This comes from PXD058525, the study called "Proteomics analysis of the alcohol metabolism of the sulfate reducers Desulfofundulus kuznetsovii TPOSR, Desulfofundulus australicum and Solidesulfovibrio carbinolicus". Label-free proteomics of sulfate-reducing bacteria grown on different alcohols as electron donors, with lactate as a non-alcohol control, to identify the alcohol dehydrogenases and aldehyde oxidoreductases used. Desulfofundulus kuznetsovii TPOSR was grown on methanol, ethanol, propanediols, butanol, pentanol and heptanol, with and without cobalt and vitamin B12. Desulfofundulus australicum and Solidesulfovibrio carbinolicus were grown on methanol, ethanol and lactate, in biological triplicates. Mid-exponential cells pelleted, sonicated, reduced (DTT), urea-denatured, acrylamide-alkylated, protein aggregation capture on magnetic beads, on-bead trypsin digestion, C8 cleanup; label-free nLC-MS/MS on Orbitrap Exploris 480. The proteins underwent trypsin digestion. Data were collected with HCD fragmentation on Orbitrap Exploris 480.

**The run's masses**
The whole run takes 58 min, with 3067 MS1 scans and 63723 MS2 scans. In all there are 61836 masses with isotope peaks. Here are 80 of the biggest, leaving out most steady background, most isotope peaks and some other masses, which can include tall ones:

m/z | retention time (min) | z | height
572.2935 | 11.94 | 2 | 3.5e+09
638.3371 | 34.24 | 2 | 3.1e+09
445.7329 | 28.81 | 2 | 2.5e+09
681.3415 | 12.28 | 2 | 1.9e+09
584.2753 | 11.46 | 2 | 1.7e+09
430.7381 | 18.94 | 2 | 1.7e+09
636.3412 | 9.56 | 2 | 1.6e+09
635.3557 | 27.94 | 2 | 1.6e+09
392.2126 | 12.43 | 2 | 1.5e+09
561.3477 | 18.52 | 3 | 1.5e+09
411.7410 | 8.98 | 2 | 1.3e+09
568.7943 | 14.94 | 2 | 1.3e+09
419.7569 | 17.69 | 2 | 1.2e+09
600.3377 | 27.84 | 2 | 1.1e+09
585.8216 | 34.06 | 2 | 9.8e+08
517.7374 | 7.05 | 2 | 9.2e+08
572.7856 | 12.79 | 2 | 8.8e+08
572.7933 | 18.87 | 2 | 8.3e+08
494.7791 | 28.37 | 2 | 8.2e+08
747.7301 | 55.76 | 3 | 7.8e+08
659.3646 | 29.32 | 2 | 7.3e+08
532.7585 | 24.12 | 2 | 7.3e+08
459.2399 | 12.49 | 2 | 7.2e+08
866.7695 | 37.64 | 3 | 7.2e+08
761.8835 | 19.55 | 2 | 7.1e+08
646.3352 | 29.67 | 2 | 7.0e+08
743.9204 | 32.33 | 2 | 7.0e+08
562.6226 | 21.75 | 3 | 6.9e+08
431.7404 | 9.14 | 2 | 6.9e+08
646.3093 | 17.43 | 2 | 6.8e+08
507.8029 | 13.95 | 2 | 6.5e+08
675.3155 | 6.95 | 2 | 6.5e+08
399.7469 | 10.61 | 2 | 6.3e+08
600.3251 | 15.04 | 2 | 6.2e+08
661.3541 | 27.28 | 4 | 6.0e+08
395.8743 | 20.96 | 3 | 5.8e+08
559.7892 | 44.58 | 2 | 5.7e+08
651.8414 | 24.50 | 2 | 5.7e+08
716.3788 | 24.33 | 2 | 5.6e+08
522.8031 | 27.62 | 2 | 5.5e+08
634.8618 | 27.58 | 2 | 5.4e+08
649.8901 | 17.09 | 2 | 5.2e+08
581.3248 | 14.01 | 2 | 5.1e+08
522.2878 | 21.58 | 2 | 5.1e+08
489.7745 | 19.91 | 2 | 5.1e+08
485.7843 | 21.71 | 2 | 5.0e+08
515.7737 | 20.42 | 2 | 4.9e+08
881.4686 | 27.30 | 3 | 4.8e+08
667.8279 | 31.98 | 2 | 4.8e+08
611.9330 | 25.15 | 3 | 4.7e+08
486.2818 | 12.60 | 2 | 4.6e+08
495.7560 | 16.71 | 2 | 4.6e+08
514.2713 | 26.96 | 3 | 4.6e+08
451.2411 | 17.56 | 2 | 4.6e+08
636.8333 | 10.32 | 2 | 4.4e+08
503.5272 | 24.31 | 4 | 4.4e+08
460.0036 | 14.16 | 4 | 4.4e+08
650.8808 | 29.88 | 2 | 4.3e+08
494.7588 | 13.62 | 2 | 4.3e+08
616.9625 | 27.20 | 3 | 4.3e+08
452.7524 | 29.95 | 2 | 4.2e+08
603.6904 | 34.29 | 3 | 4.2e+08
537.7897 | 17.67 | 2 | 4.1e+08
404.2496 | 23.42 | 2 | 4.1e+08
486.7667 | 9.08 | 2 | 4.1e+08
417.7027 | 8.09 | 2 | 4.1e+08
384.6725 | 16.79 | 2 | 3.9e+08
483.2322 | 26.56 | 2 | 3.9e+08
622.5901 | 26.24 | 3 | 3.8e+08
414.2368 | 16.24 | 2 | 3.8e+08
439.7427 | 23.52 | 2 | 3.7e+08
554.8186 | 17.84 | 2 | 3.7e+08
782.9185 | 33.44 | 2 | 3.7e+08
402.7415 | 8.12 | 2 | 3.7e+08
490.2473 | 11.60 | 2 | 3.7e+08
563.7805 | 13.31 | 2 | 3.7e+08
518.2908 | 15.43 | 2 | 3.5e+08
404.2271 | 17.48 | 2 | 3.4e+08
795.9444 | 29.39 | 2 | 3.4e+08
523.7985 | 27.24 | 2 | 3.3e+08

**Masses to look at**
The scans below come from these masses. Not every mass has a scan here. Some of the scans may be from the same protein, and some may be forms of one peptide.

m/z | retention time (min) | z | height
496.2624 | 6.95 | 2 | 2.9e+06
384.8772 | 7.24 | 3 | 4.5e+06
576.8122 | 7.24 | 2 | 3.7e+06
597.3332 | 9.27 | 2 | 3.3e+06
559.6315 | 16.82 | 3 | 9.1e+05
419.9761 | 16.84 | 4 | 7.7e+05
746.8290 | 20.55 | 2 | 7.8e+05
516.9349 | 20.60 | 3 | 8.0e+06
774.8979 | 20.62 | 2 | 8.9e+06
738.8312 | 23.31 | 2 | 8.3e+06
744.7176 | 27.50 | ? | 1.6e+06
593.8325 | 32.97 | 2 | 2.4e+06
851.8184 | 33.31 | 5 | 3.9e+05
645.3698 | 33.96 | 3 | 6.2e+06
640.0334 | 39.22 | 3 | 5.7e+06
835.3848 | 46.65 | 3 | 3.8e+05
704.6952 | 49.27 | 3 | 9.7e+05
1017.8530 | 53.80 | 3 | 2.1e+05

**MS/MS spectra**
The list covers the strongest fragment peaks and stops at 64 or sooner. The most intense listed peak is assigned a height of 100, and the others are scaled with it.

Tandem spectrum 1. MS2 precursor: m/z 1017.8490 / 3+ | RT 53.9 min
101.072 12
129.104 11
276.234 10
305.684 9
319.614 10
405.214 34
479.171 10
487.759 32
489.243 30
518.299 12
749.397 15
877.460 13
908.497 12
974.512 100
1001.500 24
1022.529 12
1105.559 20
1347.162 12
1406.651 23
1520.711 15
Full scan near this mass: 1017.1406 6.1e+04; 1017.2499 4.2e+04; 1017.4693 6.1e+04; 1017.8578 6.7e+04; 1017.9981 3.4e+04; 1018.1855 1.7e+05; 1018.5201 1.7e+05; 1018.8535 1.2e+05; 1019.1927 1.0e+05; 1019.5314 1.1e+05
Call: LYQIYNLNPNWILDGEMPQFLGEQR [0.90]
Protein: Phage repressor protein (C3Y92_11350, A0A4P6HKM5, Solidesulfovibrio carbinolicus)
Fragment assignments: Q immonium 101.072 | b3 405.214 | y8 2+ 487.759 | y4 489.243 | b4 518.299 | y6 749.397 | y7 877.460 | b7 908.497 | y8 974.512 | b8 1022.529 | y9 1105.559 | y12 1406.651

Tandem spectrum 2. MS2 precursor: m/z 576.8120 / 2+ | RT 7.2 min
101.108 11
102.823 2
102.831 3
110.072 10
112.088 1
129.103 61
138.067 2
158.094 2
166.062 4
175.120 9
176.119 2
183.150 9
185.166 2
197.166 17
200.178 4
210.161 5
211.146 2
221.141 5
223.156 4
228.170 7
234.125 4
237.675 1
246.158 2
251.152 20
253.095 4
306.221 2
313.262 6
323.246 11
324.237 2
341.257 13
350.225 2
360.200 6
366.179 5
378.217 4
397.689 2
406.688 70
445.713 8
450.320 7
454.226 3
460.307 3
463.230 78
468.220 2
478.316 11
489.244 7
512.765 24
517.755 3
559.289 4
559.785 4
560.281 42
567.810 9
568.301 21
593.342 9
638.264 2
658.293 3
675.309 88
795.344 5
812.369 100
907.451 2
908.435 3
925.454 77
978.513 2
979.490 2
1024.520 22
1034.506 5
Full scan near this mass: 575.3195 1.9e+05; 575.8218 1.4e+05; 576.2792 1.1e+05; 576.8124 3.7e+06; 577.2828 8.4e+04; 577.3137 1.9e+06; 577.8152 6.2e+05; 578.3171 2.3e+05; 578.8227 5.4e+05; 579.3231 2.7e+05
Call: KVLHDAENAR [0.99]
Protein: Phage repressor protein (C3Y92_11350, A0A4P6HKM5, Solidesulfovibrio carbinolicus)
Fragment assignments: a1 101.108 | H immonium 110.072 | R-NH3 immonium 112.088 | y1-NH3 158.094 | y1 175.120 | a2 200.178 | b2-H2O 210.161 | b2-NH3 211.146 | internal LH-CO 223.156 | b2 228.170 | y2 246.158 | internal LH 251.152 | internal HD 253.095 | a3 313.262 | b3-H2O 323.246 | b3 341.257 | y3 360.200 | internal LHD 366.179 | y7 2+ 406.688 | a4 450.320 | b4-H2O 460.307 | y8 2+ 463.230 | b4 478.316 | y4 489.244 | y9 2+ 512.765 | y5 560.281 | p-H2O 2+ 567.810 | p-NH3 2+ 568.301 | b5 593.342 | y6 675.309 | y7-NH3 795.344 | y7 812.369 | y8-NH3 908.435 | y8 925.454 | b9 978.513 | y9 1024.520

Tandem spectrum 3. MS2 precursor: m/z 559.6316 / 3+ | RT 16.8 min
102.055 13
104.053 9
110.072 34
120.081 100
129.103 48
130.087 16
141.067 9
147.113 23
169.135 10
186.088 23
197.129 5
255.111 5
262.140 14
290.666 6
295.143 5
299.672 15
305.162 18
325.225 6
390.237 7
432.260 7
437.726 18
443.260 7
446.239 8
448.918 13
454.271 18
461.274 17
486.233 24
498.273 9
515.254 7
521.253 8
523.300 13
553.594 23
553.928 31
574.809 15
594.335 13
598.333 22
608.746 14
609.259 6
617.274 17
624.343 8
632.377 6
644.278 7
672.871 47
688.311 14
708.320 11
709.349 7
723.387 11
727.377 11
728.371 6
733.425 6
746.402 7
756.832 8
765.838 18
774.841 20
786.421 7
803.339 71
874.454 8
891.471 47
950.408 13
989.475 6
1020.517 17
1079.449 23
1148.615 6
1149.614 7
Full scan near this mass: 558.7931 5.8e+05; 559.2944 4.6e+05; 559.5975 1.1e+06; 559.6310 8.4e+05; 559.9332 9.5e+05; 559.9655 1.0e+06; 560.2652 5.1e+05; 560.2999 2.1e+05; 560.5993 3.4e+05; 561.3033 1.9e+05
Call: GGAFPVKEPAEAYGRK [0.99]
Protein: Phage repressor protein (C3Y92_11350, A0A4P6HKM5, Solidesulfovibrio carbinolicus)
Fragment assignments: E immonium 102.055 | F immonium 120.081 | y1-H2O 129.103 | y1-NH3 130.087 | y1 147.113 | b3 186.088 | internal PVK 325.225 | y8-NH3 2+ 437.726 | y8 2+ 446.239 | internal PVKE 454.271 | y4 523.300 | y10 2+ 574.809 | y5 594.335 | y11 2+ 624.343 | y12 2+ 672.871 | y6 723.387 | y13 2+ 746.402 | b8 786.421 | y8-NH3 874.454 | y8 891.471 | y9 1020.517 | y10 1148.615 | y10 isotope 1149.614
Probable second peptide in the scan: DRVDMADFEHAKDK [z=3] - y2 262.140 | y3 390.237 | y4 461.274 | b4 486.233 | y5 598.333 | b5 617.274 | b6 688.311 | y6 727.377 | b7 803.339 | b8 950.408 | y8 989.475 | b9 1079.449

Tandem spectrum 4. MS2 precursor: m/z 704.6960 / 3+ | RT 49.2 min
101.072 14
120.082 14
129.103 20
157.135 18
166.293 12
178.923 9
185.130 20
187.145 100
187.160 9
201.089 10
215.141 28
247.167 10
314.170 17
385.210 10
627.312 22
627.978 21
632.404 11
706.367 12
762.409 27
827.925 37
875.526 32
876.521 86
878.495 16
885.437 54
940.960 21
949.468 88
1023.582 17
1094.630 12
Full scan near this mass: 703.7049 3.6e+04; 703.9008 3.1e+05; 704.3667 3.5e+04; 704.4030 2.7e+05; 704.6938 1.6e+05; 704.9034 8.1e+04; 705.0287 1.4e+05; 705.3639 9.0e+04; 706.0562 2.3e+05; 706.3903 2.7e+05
Call: TLQDMINRFDEAFDRIK [0.90]
Protein: Phage repressor protein (C3Y92_11350, A0A4P6HKM5, Solidesulfovibrio carbinolicus)
Fragment assignments: Q immonium 101.072 | F immonium 120.082 | y1-H2O 129.103 | a2 187.145 | internal EA 201.089 | b2 215.141 | y12 2+ 762.409 | y13 2+ 827.925 | y14 2+ 885.437 | y15-NH3 2+ 940.960 | y15 2+ 949.468

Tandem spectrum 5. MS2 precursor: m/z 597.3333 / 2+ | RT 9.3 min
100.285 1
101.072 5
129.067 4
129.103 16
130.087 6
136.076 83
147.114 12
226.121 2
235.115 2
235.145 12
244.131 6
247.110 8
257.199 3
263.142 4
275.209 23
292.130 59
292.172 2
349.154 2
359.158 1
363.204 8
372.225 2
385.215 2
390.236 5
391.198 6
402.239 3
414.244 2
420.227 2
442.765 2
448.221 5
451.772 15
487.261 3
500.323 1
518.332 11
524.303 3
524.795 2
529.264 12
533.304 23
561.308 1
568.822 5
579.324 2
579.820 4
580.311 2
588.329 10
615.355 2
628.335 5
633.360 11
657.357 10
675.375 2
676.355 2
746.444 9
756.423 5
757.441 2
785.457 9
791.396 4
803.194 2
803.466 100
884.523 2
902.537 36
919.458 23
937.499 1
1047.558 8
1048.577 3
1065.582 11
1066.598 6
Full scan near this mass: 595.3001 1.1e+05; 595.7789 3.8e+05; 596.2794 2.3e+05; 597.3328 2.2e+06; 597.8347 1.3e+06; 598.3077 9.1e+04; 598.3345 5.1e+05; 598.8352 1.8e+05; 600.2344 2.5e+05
Call: GAYVGIDKDKK [0.99]
Protein: Phage repressor protein (C3Y92_11350, A0A4P6HKM5, Solidesulfovibrio carbinolicus)
Fragment assignments: a2 101.072 | b2 129.067 | y1-H2O 129.103 | y1-NH3 130.087 | Y immonium 136.076 | y1 147.114 | internal YV-CO 235.145 | internal DK 244.131 | y2-H2O 257.199 | internal YV 263.142 | y2 275.209 | b3 292.130 | internal DKD 359.158 | a4 363.204 | y3-H2O 372.225 | y3 390.236 | b4 391.198 | y7 2+ 402.239 | a5 420.227 | y8-H2O 2+ 442.765 | b5 448.221 | y8 2+ 451.772 | y4-H2O 500.323 | y4 518.332 | y9-H2O 2+ 524.303 | y9-NH3 2+ 524.795 | y9 2+ 533.304 | b6 561.308 | y10 2+ 568.822 | p-H2O 2+ 588.329 | y5-H2O 615.355 | y5 633.360 | y6 746.444 | y7-H2O 785.457 | y7 803.466 | y8-H2O 884.523 | y8 902.537 | b9 919.458 | b10 1047.558 | y9-NH3 1048.577

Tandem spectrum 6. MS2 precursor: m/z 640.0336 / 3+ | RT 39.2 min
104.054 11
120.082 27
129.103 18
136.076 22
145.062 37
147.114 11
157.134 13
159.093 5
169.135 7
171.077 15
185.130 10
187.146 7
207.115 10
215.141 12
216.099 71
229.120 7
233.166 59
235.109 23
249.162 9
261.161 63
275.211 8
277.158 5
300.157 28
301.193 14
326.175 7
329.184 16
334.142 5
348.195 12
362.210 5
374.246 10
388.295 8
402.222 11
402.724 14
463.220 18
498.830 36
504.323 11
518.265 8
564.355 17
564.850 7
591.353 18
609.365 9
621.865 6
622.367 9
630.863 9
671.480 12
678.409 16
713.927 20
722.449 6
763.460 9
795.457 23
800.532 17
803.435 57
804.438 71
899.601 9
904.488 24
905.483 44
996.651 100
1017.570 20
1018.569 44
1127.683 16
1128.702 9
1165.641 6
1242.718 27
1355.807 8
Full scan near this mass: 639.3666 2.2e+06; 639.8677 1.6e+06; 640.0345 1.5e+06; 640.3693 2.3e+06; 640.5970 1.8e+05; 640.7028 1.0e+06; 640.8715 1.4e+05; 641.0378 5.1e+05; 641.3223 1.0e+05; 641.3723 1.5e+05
Call: SGALYALDMPVEGLIIKK [0.99]
Protein: Phage repressor protein (C3Y92_11350, A0A4P6HKM5, Solidesulfovibrio carbinolicus)
Fragment assignments: M immonium 104.054 | y1-H2O 129.103 | Y immonium 136.076 | b2 145.062 | y1 147.114 | b3 216.099 | y2 275.211 | internal ALD 300.157 | internal PVE 326.175 | b4 329.184 | internal ALY 348.195 | y3 388.295 | internal YALD 463.220 | y9 2+ 498.830 | y10 2+ 564.355 | internal PVEGLI 609.365 | y11 2+ 621.865 | y11 2+ isotope 622.367 | y6 671.480 | y12 2+ 678.409 | y13 2+ 713.927 | y14 2+ 795.457 | y7 800.532 | y8 899.601 | y9 996.651 | y10 1127.683 | y11 1242.718 | y12 1355.807

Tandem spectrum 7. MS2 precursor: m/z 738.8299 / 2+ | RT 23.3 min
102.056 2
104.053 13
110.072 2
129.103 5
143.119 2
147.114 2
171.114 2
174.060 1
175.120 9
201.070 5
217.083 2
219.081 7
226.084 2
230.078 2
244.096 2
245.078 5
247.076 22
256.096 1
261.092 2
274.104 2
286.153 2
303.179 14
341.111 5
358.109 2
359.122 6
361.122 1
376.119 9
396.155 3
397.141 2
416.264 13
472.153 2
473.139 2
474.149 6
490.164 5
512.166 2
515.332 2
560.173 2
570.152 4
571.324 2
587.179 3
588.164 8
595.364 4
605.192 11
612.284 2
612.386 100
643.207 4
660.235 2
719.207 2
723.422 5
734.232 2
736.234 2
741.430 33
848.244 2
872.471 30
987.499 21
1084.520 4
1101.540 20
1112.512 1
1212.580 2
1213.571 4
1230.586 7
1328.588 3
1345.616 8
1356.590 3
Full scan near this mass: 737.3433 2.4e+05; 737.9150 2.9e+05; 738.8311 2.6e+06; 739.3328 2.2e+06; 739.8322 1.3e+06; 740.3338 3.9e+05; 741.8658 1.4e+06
Call: MDENDMEPVIQR [0.99]
Protein: Phage repressor protein (C3Y92_11350, A0A4P6HKM5, Solidesulfovibrio carbinolicus)
Fragment assignments: E immonium 102.056 | M immonium 104.053 | y1 175.120 | internal DE-CO 217.083 | a2 219.081 | internal EN-H2O 226.084 | internal ND 230.078 | internal EN 244.096 | internal DE 245.078 | b2 247.076 | internal ME 261.092 | y2-NH3 286.153 | y2 303.179 | internal DEN-H2O 341.111 | b3-H2O 358.109 | internal DEN 359.122 | internal NDM 361.122 | b3 376.119 | y3 416.264 | b4-H2O 472.153 | b4-NH3 473.139 | internal DEND 474.149 | b4 490.164 | y4 515.332 | b5-H2O 587.179 | b5-NH3 588.164 | y5-NH3 595.364 | b5 605.192 | y5 612.386 | b6-NH3 719.207 | y6-H2O 723.422 | b6 736.234 | y6 741.430 | b7-NH3 848.244 | y7 872.471 | y8 987.499 | y9-NH3 1084.520 | y9 1101.540 | y10-H2O 1212.580 | y10 1230.586 | y11-NH3 1328.588 | y11 1345.616

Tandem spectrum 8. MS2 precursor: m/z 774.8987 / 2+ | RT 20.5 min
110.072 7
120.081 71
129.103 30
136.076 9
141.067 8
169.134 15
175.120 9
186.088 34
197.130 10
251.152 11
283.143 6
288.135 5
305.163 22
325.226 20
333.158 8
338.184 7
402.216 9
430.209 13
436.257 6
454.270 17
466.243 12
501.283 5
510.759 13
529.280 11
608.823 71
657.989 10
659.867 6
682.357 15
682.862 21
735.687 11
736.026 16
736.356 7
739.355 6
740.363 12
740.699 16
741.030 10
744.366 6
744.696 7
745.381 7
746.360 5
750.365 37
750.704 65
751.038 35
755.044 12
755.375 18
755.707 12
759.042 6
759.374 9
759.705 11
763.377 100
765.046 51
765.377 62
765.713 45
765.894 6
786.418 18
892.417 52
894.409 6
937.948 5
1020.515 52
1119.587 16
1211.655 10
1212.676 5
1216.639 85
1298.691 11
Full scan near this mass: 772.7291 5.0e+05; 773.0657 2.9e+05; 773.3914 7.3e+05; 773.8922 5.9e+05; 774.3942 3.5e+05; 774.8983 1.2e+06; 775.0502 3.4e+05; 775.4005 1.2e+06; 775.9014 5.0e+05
Compared with scan 3, this peptide measures about 128.09 Da lighter. The peaks in common include scan 3's b3 and b8. Shifted by that mass, divided by the ion's charge: that scan's y5 to 466.243 (y4 here), y8 to 763.377 (y7 here), y9 to 892.417 (y8 here), y10 to 1020.515 (y9 here), y10 2+ to 510.759 (y9 2+ here).
Call: GGAFPVKEPAEAYGR [0.99]
Protein: Phage repressor protein (C3Y92_11350, A0A4P6HKM5, Solidesulfovibrio carbinolicus)
Fragment assignments: F immonium 120.081 | Y immonium 136.076 | internal PV-CO 169.134 | y1 175.120 | b3 186.088 | internal PV 197.130 | a4 305.163 | internal PVK 325.226 | b4 333.158 | a5 402.216 | b5 430.209 | internal PVKE 454.270 | y4 466.243 | a6 501.283 | y9 2+ 510.759 | b6 529.280 | y11 2+ 608.823 | y12 2+ 682.357 | y12 2+ isotope 682.862 | y7 763.377 | p-H2O 2+ 765.894 | b8 786.418 | y8 892.417 | y9 1020.515 | y10 1119.587 | y11 1216.639

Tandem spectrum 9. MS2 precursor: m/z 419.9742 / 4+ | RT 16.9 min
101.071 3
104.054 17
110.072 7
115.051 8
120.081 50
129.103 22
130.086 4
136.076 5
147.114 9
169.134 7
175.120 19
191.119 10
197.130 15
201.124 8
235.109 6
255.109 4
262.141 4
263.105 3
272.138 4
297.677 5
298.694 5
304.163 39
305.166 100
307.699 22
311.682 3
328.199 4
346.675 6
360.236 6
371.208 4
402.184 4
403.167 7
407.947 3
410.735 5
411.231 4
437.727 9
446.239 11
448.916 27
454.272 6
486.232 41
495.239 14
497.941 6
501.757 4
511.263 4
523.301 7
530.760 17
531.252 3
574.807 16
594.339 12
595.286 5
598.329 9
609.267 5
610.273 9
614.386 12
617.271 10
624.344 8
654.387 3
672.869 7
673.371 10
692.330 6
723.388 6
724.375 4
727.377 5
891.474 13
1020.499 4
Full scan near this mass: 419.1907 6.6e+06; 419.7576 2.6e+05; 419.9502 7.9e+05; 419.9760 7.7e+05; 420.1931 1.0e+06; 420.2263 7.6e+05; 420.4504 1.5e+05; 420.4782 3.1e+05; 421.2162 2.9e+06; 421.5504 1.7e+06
Same neutral mass as scan 3, at another charge and at about the same time. Recurring here: that scan's y4, y5, y6, y8, y8 2+, y10 2+, y11 2+ and y12 2+.
Call: GGAFPVKEPAEAYGRK [0.90]
Protein: Phage repressor protein (C3Y92_11350, A0A4P6HKM5, Solidesulfovibrio carbinolicus)
Fragment assignments: b2 115.051 | F immonium 120.081 | y1-H2O 129.103 | y1-NH3 130.086 | Y immonium 136.076 | y1 147.114 | y5 2+ 297.677 | y3 360.236 | y8-NH3 2+ 437.727 | y8 2+ 446.239 | y12 3+ 448.916 | internal PVKE 454.272 | y13 3+ 497.941 | y9-H2O 2+ 501.757 | b6-H2O 511.263 | y4 523.301 | y10 2+ 574.807 | y5 594.339 | y11 2+ 624.344 | y12 2+ 672.869 | y12 2+ isotope 673.371 | y6 723.388 | y8 891.474

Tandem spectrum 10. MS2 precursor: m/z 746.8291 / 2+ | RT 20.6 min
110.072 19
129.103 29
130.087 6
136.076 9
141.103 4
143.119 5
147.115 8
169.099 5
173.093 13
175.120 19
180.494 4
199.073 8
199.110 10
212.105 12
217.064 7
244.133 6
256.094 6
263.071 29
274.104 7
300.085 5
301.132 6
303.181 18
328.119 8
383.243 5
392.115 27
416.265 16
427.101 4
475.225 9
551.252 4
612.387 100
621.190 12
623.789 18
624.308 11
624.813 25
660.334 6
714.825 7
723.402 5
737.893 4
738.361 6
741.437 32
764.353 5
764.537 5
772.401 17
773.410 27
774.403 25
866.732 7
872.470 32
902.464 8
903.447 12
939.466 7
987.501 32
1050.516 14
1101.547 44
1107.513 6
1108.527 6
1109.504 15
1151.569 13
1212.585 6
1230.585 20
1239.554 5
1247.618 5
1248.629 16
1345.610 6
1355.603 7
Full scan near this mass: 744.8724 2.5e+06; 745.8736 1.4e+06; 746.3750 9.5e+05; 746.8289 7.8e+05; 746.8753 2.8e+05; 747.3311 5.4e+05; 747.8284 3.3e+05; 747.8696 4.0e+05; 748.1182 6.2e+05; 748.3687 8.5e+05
Against scan 7, this peptide measures about 16.00 Da heavier. Shared peaks include scan 7's y3, y5, y6, y7, y8, y9, y10 and y11. Shifted by that mass: scan 7's b2 to 263.071, b3 to 392.115, b5 to 621.190.
Call: M(ox)DENDMEPVIQR [0.99]
Protein: Phage repressor protein (C3Y92_11350, A0A4P6HKM5, Solidesulfovibrio carbinolicus)
Fragment assignments: y1 175.120 | b2-CH4SO 199.073 | b2 263.071 | y2 303.181 | b3-CH4SO 328.119 | b3 392.115 | y3 416.265 | y5 612.387 | b5 621.190 | y6 741.437 | y7 872.470 | y8 987.501 | y9 1101.547 | y10-H2O 1212.585 | y10 1230.585 | y11 1345.610

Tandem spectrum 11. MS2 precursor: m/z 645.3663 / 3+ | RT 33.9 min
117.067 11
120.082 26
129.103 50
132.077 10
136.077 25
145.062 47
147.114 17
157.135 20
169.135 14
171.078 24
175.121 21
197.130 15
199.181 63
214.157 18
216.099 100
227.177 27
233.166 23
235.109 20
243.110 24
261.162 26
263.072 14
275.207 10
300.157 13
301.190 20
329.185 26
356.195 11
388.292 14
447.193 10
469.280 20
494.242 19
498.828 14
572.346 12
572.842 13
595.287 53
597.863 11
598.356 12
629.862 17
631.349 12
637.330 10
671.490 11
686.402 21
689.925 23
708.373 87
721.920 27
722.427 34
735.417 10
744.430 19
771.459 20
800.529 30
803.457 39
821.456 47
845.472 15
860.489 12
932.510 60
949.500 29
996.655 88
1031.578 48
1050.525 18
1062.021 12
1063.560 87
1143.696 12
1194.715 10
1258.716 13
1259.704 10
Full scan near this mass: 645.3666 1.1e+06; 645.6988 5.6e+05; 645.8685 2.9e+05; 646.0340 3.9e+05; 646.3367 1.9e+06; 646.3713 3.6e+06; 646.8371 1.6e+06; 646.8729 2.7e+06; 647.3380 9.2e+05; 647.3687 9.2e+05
Compared with scan 6, this peptide measures about 16.00 Da heavier. Shared peaks include scan 6's b4, y1, y2, y3, y6, y7, y9 and y9 2+. Moved by the same mass, divided by the ion's charge: that scan's y10 to 1143.696, y10 2+ to 572.346, y11 to 1258.716, y11 2+ to 629.862, y12 2+ to 686.402.
Call: SGALYALDM(ox)PVEGLIIKK [0.99]
Protein: Phage repressor protein (C3Y92_11350, A0A4P6HKM5, Solidesulfovibrio carbinolicus)
Fragment assignments: a2 117.067 | y1-H2O 129.103 | Y immonium 136.077 | b2 145.062 | y1 147.114 | b3 216.099 | y2 275.207 | internal ALD 300.157 | a4 301.190 | b4 329.185 | y3 388.292 | internal ALDM(ox) 447.193 | y9 2+ 498.828 | y10 2+ 572.346 | y10 2+ isotope 572.842 | y11-CH4SO 2+ 597.863 | y11 2+ 629.862 | y6 671.490 | y12 2+ 686.402 | y13-CH4SO 2+ 689.925 | y13 2+ 721.920 | y13 2+ isotope 722.427 | y14-CH4SO 2+ 771.459 | y7 800.529 | y14 2+ 803.457 | y9 996.655 | y10 1143.696 | y11-CH4SO 1194.715 | y11 1258.716

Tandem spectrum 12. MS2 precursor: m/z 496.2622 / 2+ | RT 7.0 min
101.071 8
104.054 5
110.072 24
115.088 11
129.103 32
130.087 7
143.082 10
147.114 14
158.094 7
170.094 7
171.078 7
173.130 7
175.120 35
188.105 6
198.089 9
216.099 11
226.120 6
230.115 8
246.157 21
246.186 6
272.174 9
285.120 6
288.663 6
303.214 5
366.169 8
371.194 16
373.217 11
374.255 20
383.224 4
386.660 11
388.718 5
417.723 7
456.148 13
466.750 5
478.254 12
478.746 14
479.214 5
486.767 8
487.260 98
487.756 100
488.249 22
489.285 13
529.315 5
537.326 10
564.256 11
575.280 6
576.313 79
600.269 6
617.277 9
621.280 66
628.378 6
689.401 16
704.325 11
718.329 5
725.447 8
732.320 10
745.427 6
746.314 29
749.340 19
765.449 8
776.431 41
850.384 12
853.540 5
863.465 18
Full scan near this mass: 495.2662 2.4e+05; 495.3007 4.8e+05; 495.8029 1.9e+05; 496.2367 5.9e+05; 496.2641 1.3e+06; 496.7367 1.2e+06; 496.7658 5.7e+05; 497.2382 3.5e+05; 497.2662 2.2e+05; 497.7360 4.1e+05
Call: QSSISDAKR [0.99]
Protein: Phage repressor protein (C3Y92_11350, A0A4P6HKM5, Solidesulfovibrio carbinolicus)
Fragment assignments: a1 101.071 | y1-NH3 158.094 | y1 175.120 | a2 188.105 | b2-H2O 198.089 | b2 216.099 | b3-H2O 285.120 | y5 2+ 288.663 | y2 303.214 | y3 374.255 | y7 2+ 388.718 | p-H2O 2+ 487.260 | p-NH3 2+ 487.756 | y4 489.285 | y5 576.313 | b6-H2O 600.269 | y6 689.401 | y7 776.431 | y8 863.465
Probable second peptide in the scan: AATQGGSNMR [z=2] - b2 143.082 | y5 564.256 | y6 621.280 | y7 749.340 | y8 850.384

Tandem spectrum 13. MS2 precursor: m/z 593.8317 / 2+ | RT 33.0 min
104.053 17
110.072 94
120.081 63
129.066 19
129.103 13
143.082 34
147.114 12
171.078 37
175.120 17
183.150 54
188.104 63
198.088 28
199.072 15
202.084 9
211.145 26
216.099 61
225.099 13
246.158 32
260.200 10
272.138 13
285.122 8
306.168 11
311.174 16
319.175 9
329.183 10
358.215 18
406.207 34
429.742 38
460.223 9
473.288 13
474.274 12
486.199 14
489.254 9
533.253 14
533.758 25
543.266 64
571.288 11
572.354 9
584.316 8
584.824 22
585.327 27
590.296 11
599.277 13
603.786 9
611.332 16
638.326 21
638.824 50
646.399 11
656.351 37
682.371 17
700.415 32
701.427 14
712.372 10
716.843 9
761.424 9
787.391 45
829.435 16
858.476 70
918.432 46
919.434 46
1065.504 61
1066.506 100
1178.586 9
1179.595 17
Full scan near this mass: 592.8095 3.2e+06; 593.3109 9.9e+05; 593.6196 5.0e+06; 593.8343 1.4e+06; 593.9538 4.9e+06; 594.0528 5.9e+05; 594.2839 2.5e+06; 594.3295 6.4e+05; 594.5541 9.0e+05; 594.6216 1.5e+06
Call: QSIPDSWLIK [0.99]
Protein: Phage repressor protein (C3Y92_11350, A0A4P6HKM5, Solidesulfovibrio carbinolicus)
Fragment assignments: y1-H2O 129.103 | y1 147.114 | a2 188.104 | b2-H2O 198.088 | b2-NH3 199.072 | b2 216.099 | y2 260.200 | b3-H2O 311.174 | b3 329.183 | y7 2+ 429.742 | internal PDSW 486.199 | p-H2O 2+ 584.824 | p-H2O 2+ isotope 585.327 | y5 646.399 | internal PDSWLI 712.372 | y6 761.424 | y7 858.476
Probable second peptide in the scan: NTSSNPIFMMIHSGSR [z=3] - y1 175.120 | y3 319.175 | y4 406.207 | y5 543.266 | y6 656.351 | y7 787.391 | y8 918.432 | y9 1065.504 | y10 1178.586

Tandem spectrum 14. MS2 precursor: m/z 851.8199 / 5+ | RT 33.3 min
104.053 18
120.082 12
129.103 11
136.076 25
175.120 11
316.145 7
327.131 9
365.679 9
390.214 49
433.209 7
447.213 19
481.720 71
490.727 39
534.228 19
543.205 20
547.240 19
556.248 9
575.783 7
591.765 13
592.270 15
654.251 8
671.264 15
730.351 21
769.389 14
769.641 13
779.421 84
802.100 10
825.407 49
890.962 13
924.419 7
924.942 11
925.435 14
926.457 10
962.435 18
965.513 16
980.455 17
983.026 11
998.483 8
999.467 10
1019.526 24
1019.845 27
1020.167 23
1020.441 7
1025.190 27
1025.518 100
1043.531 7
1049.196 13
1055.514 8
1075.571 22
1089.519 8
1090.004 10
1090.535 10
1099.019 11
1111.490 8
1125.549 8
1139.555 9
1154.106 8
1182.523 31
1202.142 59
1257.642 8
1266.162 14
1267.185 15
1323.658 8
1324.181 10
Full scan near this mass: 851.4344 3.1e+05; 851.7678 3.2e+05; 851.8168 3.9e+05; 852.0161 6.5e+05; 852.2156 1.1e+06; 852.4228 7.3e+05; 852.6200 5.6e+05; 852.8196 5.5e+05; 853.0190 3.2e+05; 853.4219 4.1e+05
Call: HHQMPVYSMAPDNTDQPGVWQERPVEFLSVPEQLHR [0.90]
Protein: Phage repressor protein (C3Y92_11350, A0A4P6HKM5, Solidesulfovibrio carbinolicus)
Fragment assignments: M immonium 104.053 | F immonium 120.082 | Y immonium 136.076 | y1 175.120 | b5 2+ 316.145 | internal PDN 327.131 | b6 2+ 365.679 | y6 2+ 390.214 | b7 2+ 447.213 | b8-H2O 2+ 481.720 | b8 2+ 490.727 | b4 534.228 | internal PDNTD 543.205 | b9-H2O 2+ 547.240 | b9 2+ 556.248 | b10 2+ 591.765 | b10 2+ isotope 592.270 | internal PDNTDQ 671.264 | b6 730.351 | y6 779.421 | b8-H2O 962.435 | y8 965.513 | b8 980.455 | y26 3+ 1025.190 | y17 2+ 1075.571 | b9 1111.490 | b10 1182.523 | y20 2+ 1202.142 | y21-NH3 2+ 1257.642 | y21 2+ 1266.162

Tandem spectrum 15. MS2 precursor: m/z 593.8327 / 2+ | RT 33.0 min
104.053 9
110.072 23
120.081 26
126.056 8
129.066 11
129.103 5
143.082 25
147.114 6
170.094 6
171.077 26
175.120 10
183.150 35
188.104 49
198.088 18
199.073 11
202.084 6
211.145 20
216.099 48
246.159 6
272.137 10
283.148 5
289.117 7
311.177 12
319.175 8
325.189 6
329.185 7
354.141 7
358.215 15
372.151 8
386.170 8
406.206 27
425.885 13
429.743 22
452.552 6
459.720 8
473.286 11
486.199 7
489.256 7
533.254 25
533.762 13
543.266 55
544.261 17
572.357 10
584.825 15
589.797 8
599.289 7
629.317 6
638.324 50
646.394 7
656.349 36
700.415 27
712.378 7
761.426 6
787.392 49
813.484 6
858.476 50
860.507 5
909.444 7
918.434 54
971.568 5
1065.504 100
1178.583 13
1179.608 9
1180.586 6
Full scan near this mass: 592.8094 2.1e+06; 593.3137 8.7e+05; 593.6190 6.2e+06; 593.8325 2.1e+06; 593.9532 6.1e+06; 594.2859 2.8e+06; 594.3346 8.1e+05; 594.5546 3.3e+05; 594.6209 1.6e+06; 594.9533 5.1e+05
Same precursor as scan 13 and at about the same time. The peaks in common include that scan's b2, b3, y1, y5, y6, y7 and y7 2+.
Call: QSIPDSWLIK [0.99]
Protein: Phage repressor protein (C3Y92_11350, A0A4P6HKM5, Solidesulfovibrio carbinolicus)
Fragment assignments: y1-H2O 129.103 | y1 147.114 | a2 188.104 | b2-H2O 198.088 | b2-NH3 199.073 | b2 216.099 | b3-H2O 311.177 | b3 329.185 | y7 2+ 429.743 | internal PDSW 486.199 | p-H2O 2+ 584.825 | internal PDSWL 599.289 | y5 646.394 | y6 761.426 | y7 858.476 | b8-H2O 909.444 | y8 971.568
Probable second peptide in the scan: NTSSNPIFMMIHSGSR [z=3] - y1 175.120 | y3 319.175 | y4 406.206 | y5 543.266 | y6 656.349 | y7 787.392 | y8 918.434 | y9 1065.504 | y10 1178.583

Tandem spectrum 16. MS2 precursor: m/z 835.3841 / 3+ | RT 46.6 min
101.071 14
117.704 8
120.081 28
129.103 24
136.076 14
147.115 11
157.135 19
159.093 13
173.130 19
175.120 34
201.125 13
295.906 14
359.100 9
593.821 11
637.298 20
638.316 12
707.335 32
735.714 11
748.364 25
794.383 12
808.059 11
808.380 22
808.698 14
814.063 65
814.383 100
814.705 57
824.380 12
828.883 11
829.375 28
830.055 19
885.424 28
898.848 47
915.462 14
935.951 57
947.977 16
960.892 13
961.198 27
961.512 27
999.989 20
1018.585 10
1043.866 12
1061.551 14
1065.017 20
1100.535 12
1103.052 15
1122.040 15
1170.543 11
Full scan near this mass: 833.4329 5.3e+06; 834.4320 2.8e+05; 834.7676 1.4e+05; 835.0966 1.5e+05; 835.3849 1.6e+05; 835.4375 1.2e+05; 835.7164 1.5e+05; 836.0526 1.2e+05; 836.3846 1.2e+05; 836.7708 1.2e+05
Call: M(ox)DNEKTLQDMINRFDEAFDR [0.90]
Protein: Phage repressor protein (C3Y92_11350, A0A4P6HKM5, Solidesulfovibrio carbinolicus)
Fragment assignments: Q immonium 101.071 | F immonium 120.081 | y1 175.120 | b3-H2O 359.100 | y5 637.298 | y11 2+ 707.335 | b13-H2O 2+ 794.383 | y13 2+ 828.883 | p-H2O 3+ 829.375 | y14 2+ 885.424 | y15 2+ 935.951 | y16 2+ 999.989 | y19-NH3 2+ 1170.543

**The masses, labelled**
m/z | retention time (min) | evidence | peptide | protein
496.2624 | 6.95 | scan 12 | QSSISDAKR | Phage repressor protein (A0A4P6HKM5)
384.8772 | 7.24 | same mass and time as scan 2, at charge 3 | KVLHDAENAR | Phage repressor protein (A0A4P6HKM5)
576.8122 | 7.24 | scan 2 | KVLHDAENAR | Phage repressor protein (A0A4P6HKM5)
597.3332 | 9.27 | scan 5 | GAYVGIDKDKK | Phage repressor protein (A0A4P6HKM5)
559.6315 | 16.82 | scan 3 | GGAFPVKEPAEAYGRK | Phage repressor protein (A0A4P6HKM5)
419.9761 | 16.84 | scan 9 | GGAFPVKEPAEAYGRK | Phage repressor protein (A0A4P6HKM5)
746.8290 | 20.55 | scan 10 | M(ox)DENDMEPVIQR | Phage repressor protein (A0A4P6HKM5)
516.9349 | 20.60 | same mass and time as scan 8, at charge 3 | GGAFPVKEPAEAYGR | Phage repressor protein (A0A4P6HKM5)
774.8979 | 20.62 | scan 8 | GGAFPVKEPAEAYGR | Phage repressor protein (A0A4P6HKM5)
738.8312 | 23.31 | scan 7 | MDENDMEPVIQR | Phage repressor protein (A0A4P6HKM5)
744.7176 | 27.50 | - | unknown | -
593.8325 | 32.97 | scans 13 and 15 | QSIPDSWLIK | Phage repressor protein (A0A4P6HKM5)
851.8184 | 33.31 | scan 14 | HHQMPVYSMAPDNTDQPGVWQERPVEFLSVPEQLHR | Phage repressor protein (A0A4P6HKM5)
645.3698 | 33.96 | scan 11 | SGALYALDM(ox)PVEGLIIKK | Phage repressor protein (A0A4P6HKM5)
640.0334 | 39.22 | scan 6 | SGALYALDMPVEGLIIKK | Phage repressor protein (A0A4P6HKM5)
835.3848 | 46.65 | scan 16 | M(ox)DNEKTLQDMINRFDEAFDR | Phage repressor protein (A0A4P6HKM5)
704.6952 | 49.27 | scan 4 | TLQDMINRFDEAFDRIK | Phage repressor protein (A0A4P6HKM5)
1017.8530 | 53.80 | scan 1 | LYQIYNLNPNWILDGEMPQFLGEQR | Phage repressor protein (A0A4P6HKM5)

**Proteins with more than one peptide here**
- Scans 1, 2, 3, 4, 5, 6, 7, 8, 9, 10, 11, 12, 13, 14, 15 and 16: 12 peptides of Phage repressor protein (C3Y92_11350, A0A4P6HKM5, Solidesulfovibrio carbinolicus). These scans cover residues 1-22, 41-49, 51-101, 104-139, 147-169 and 173-199 of its 234 residues.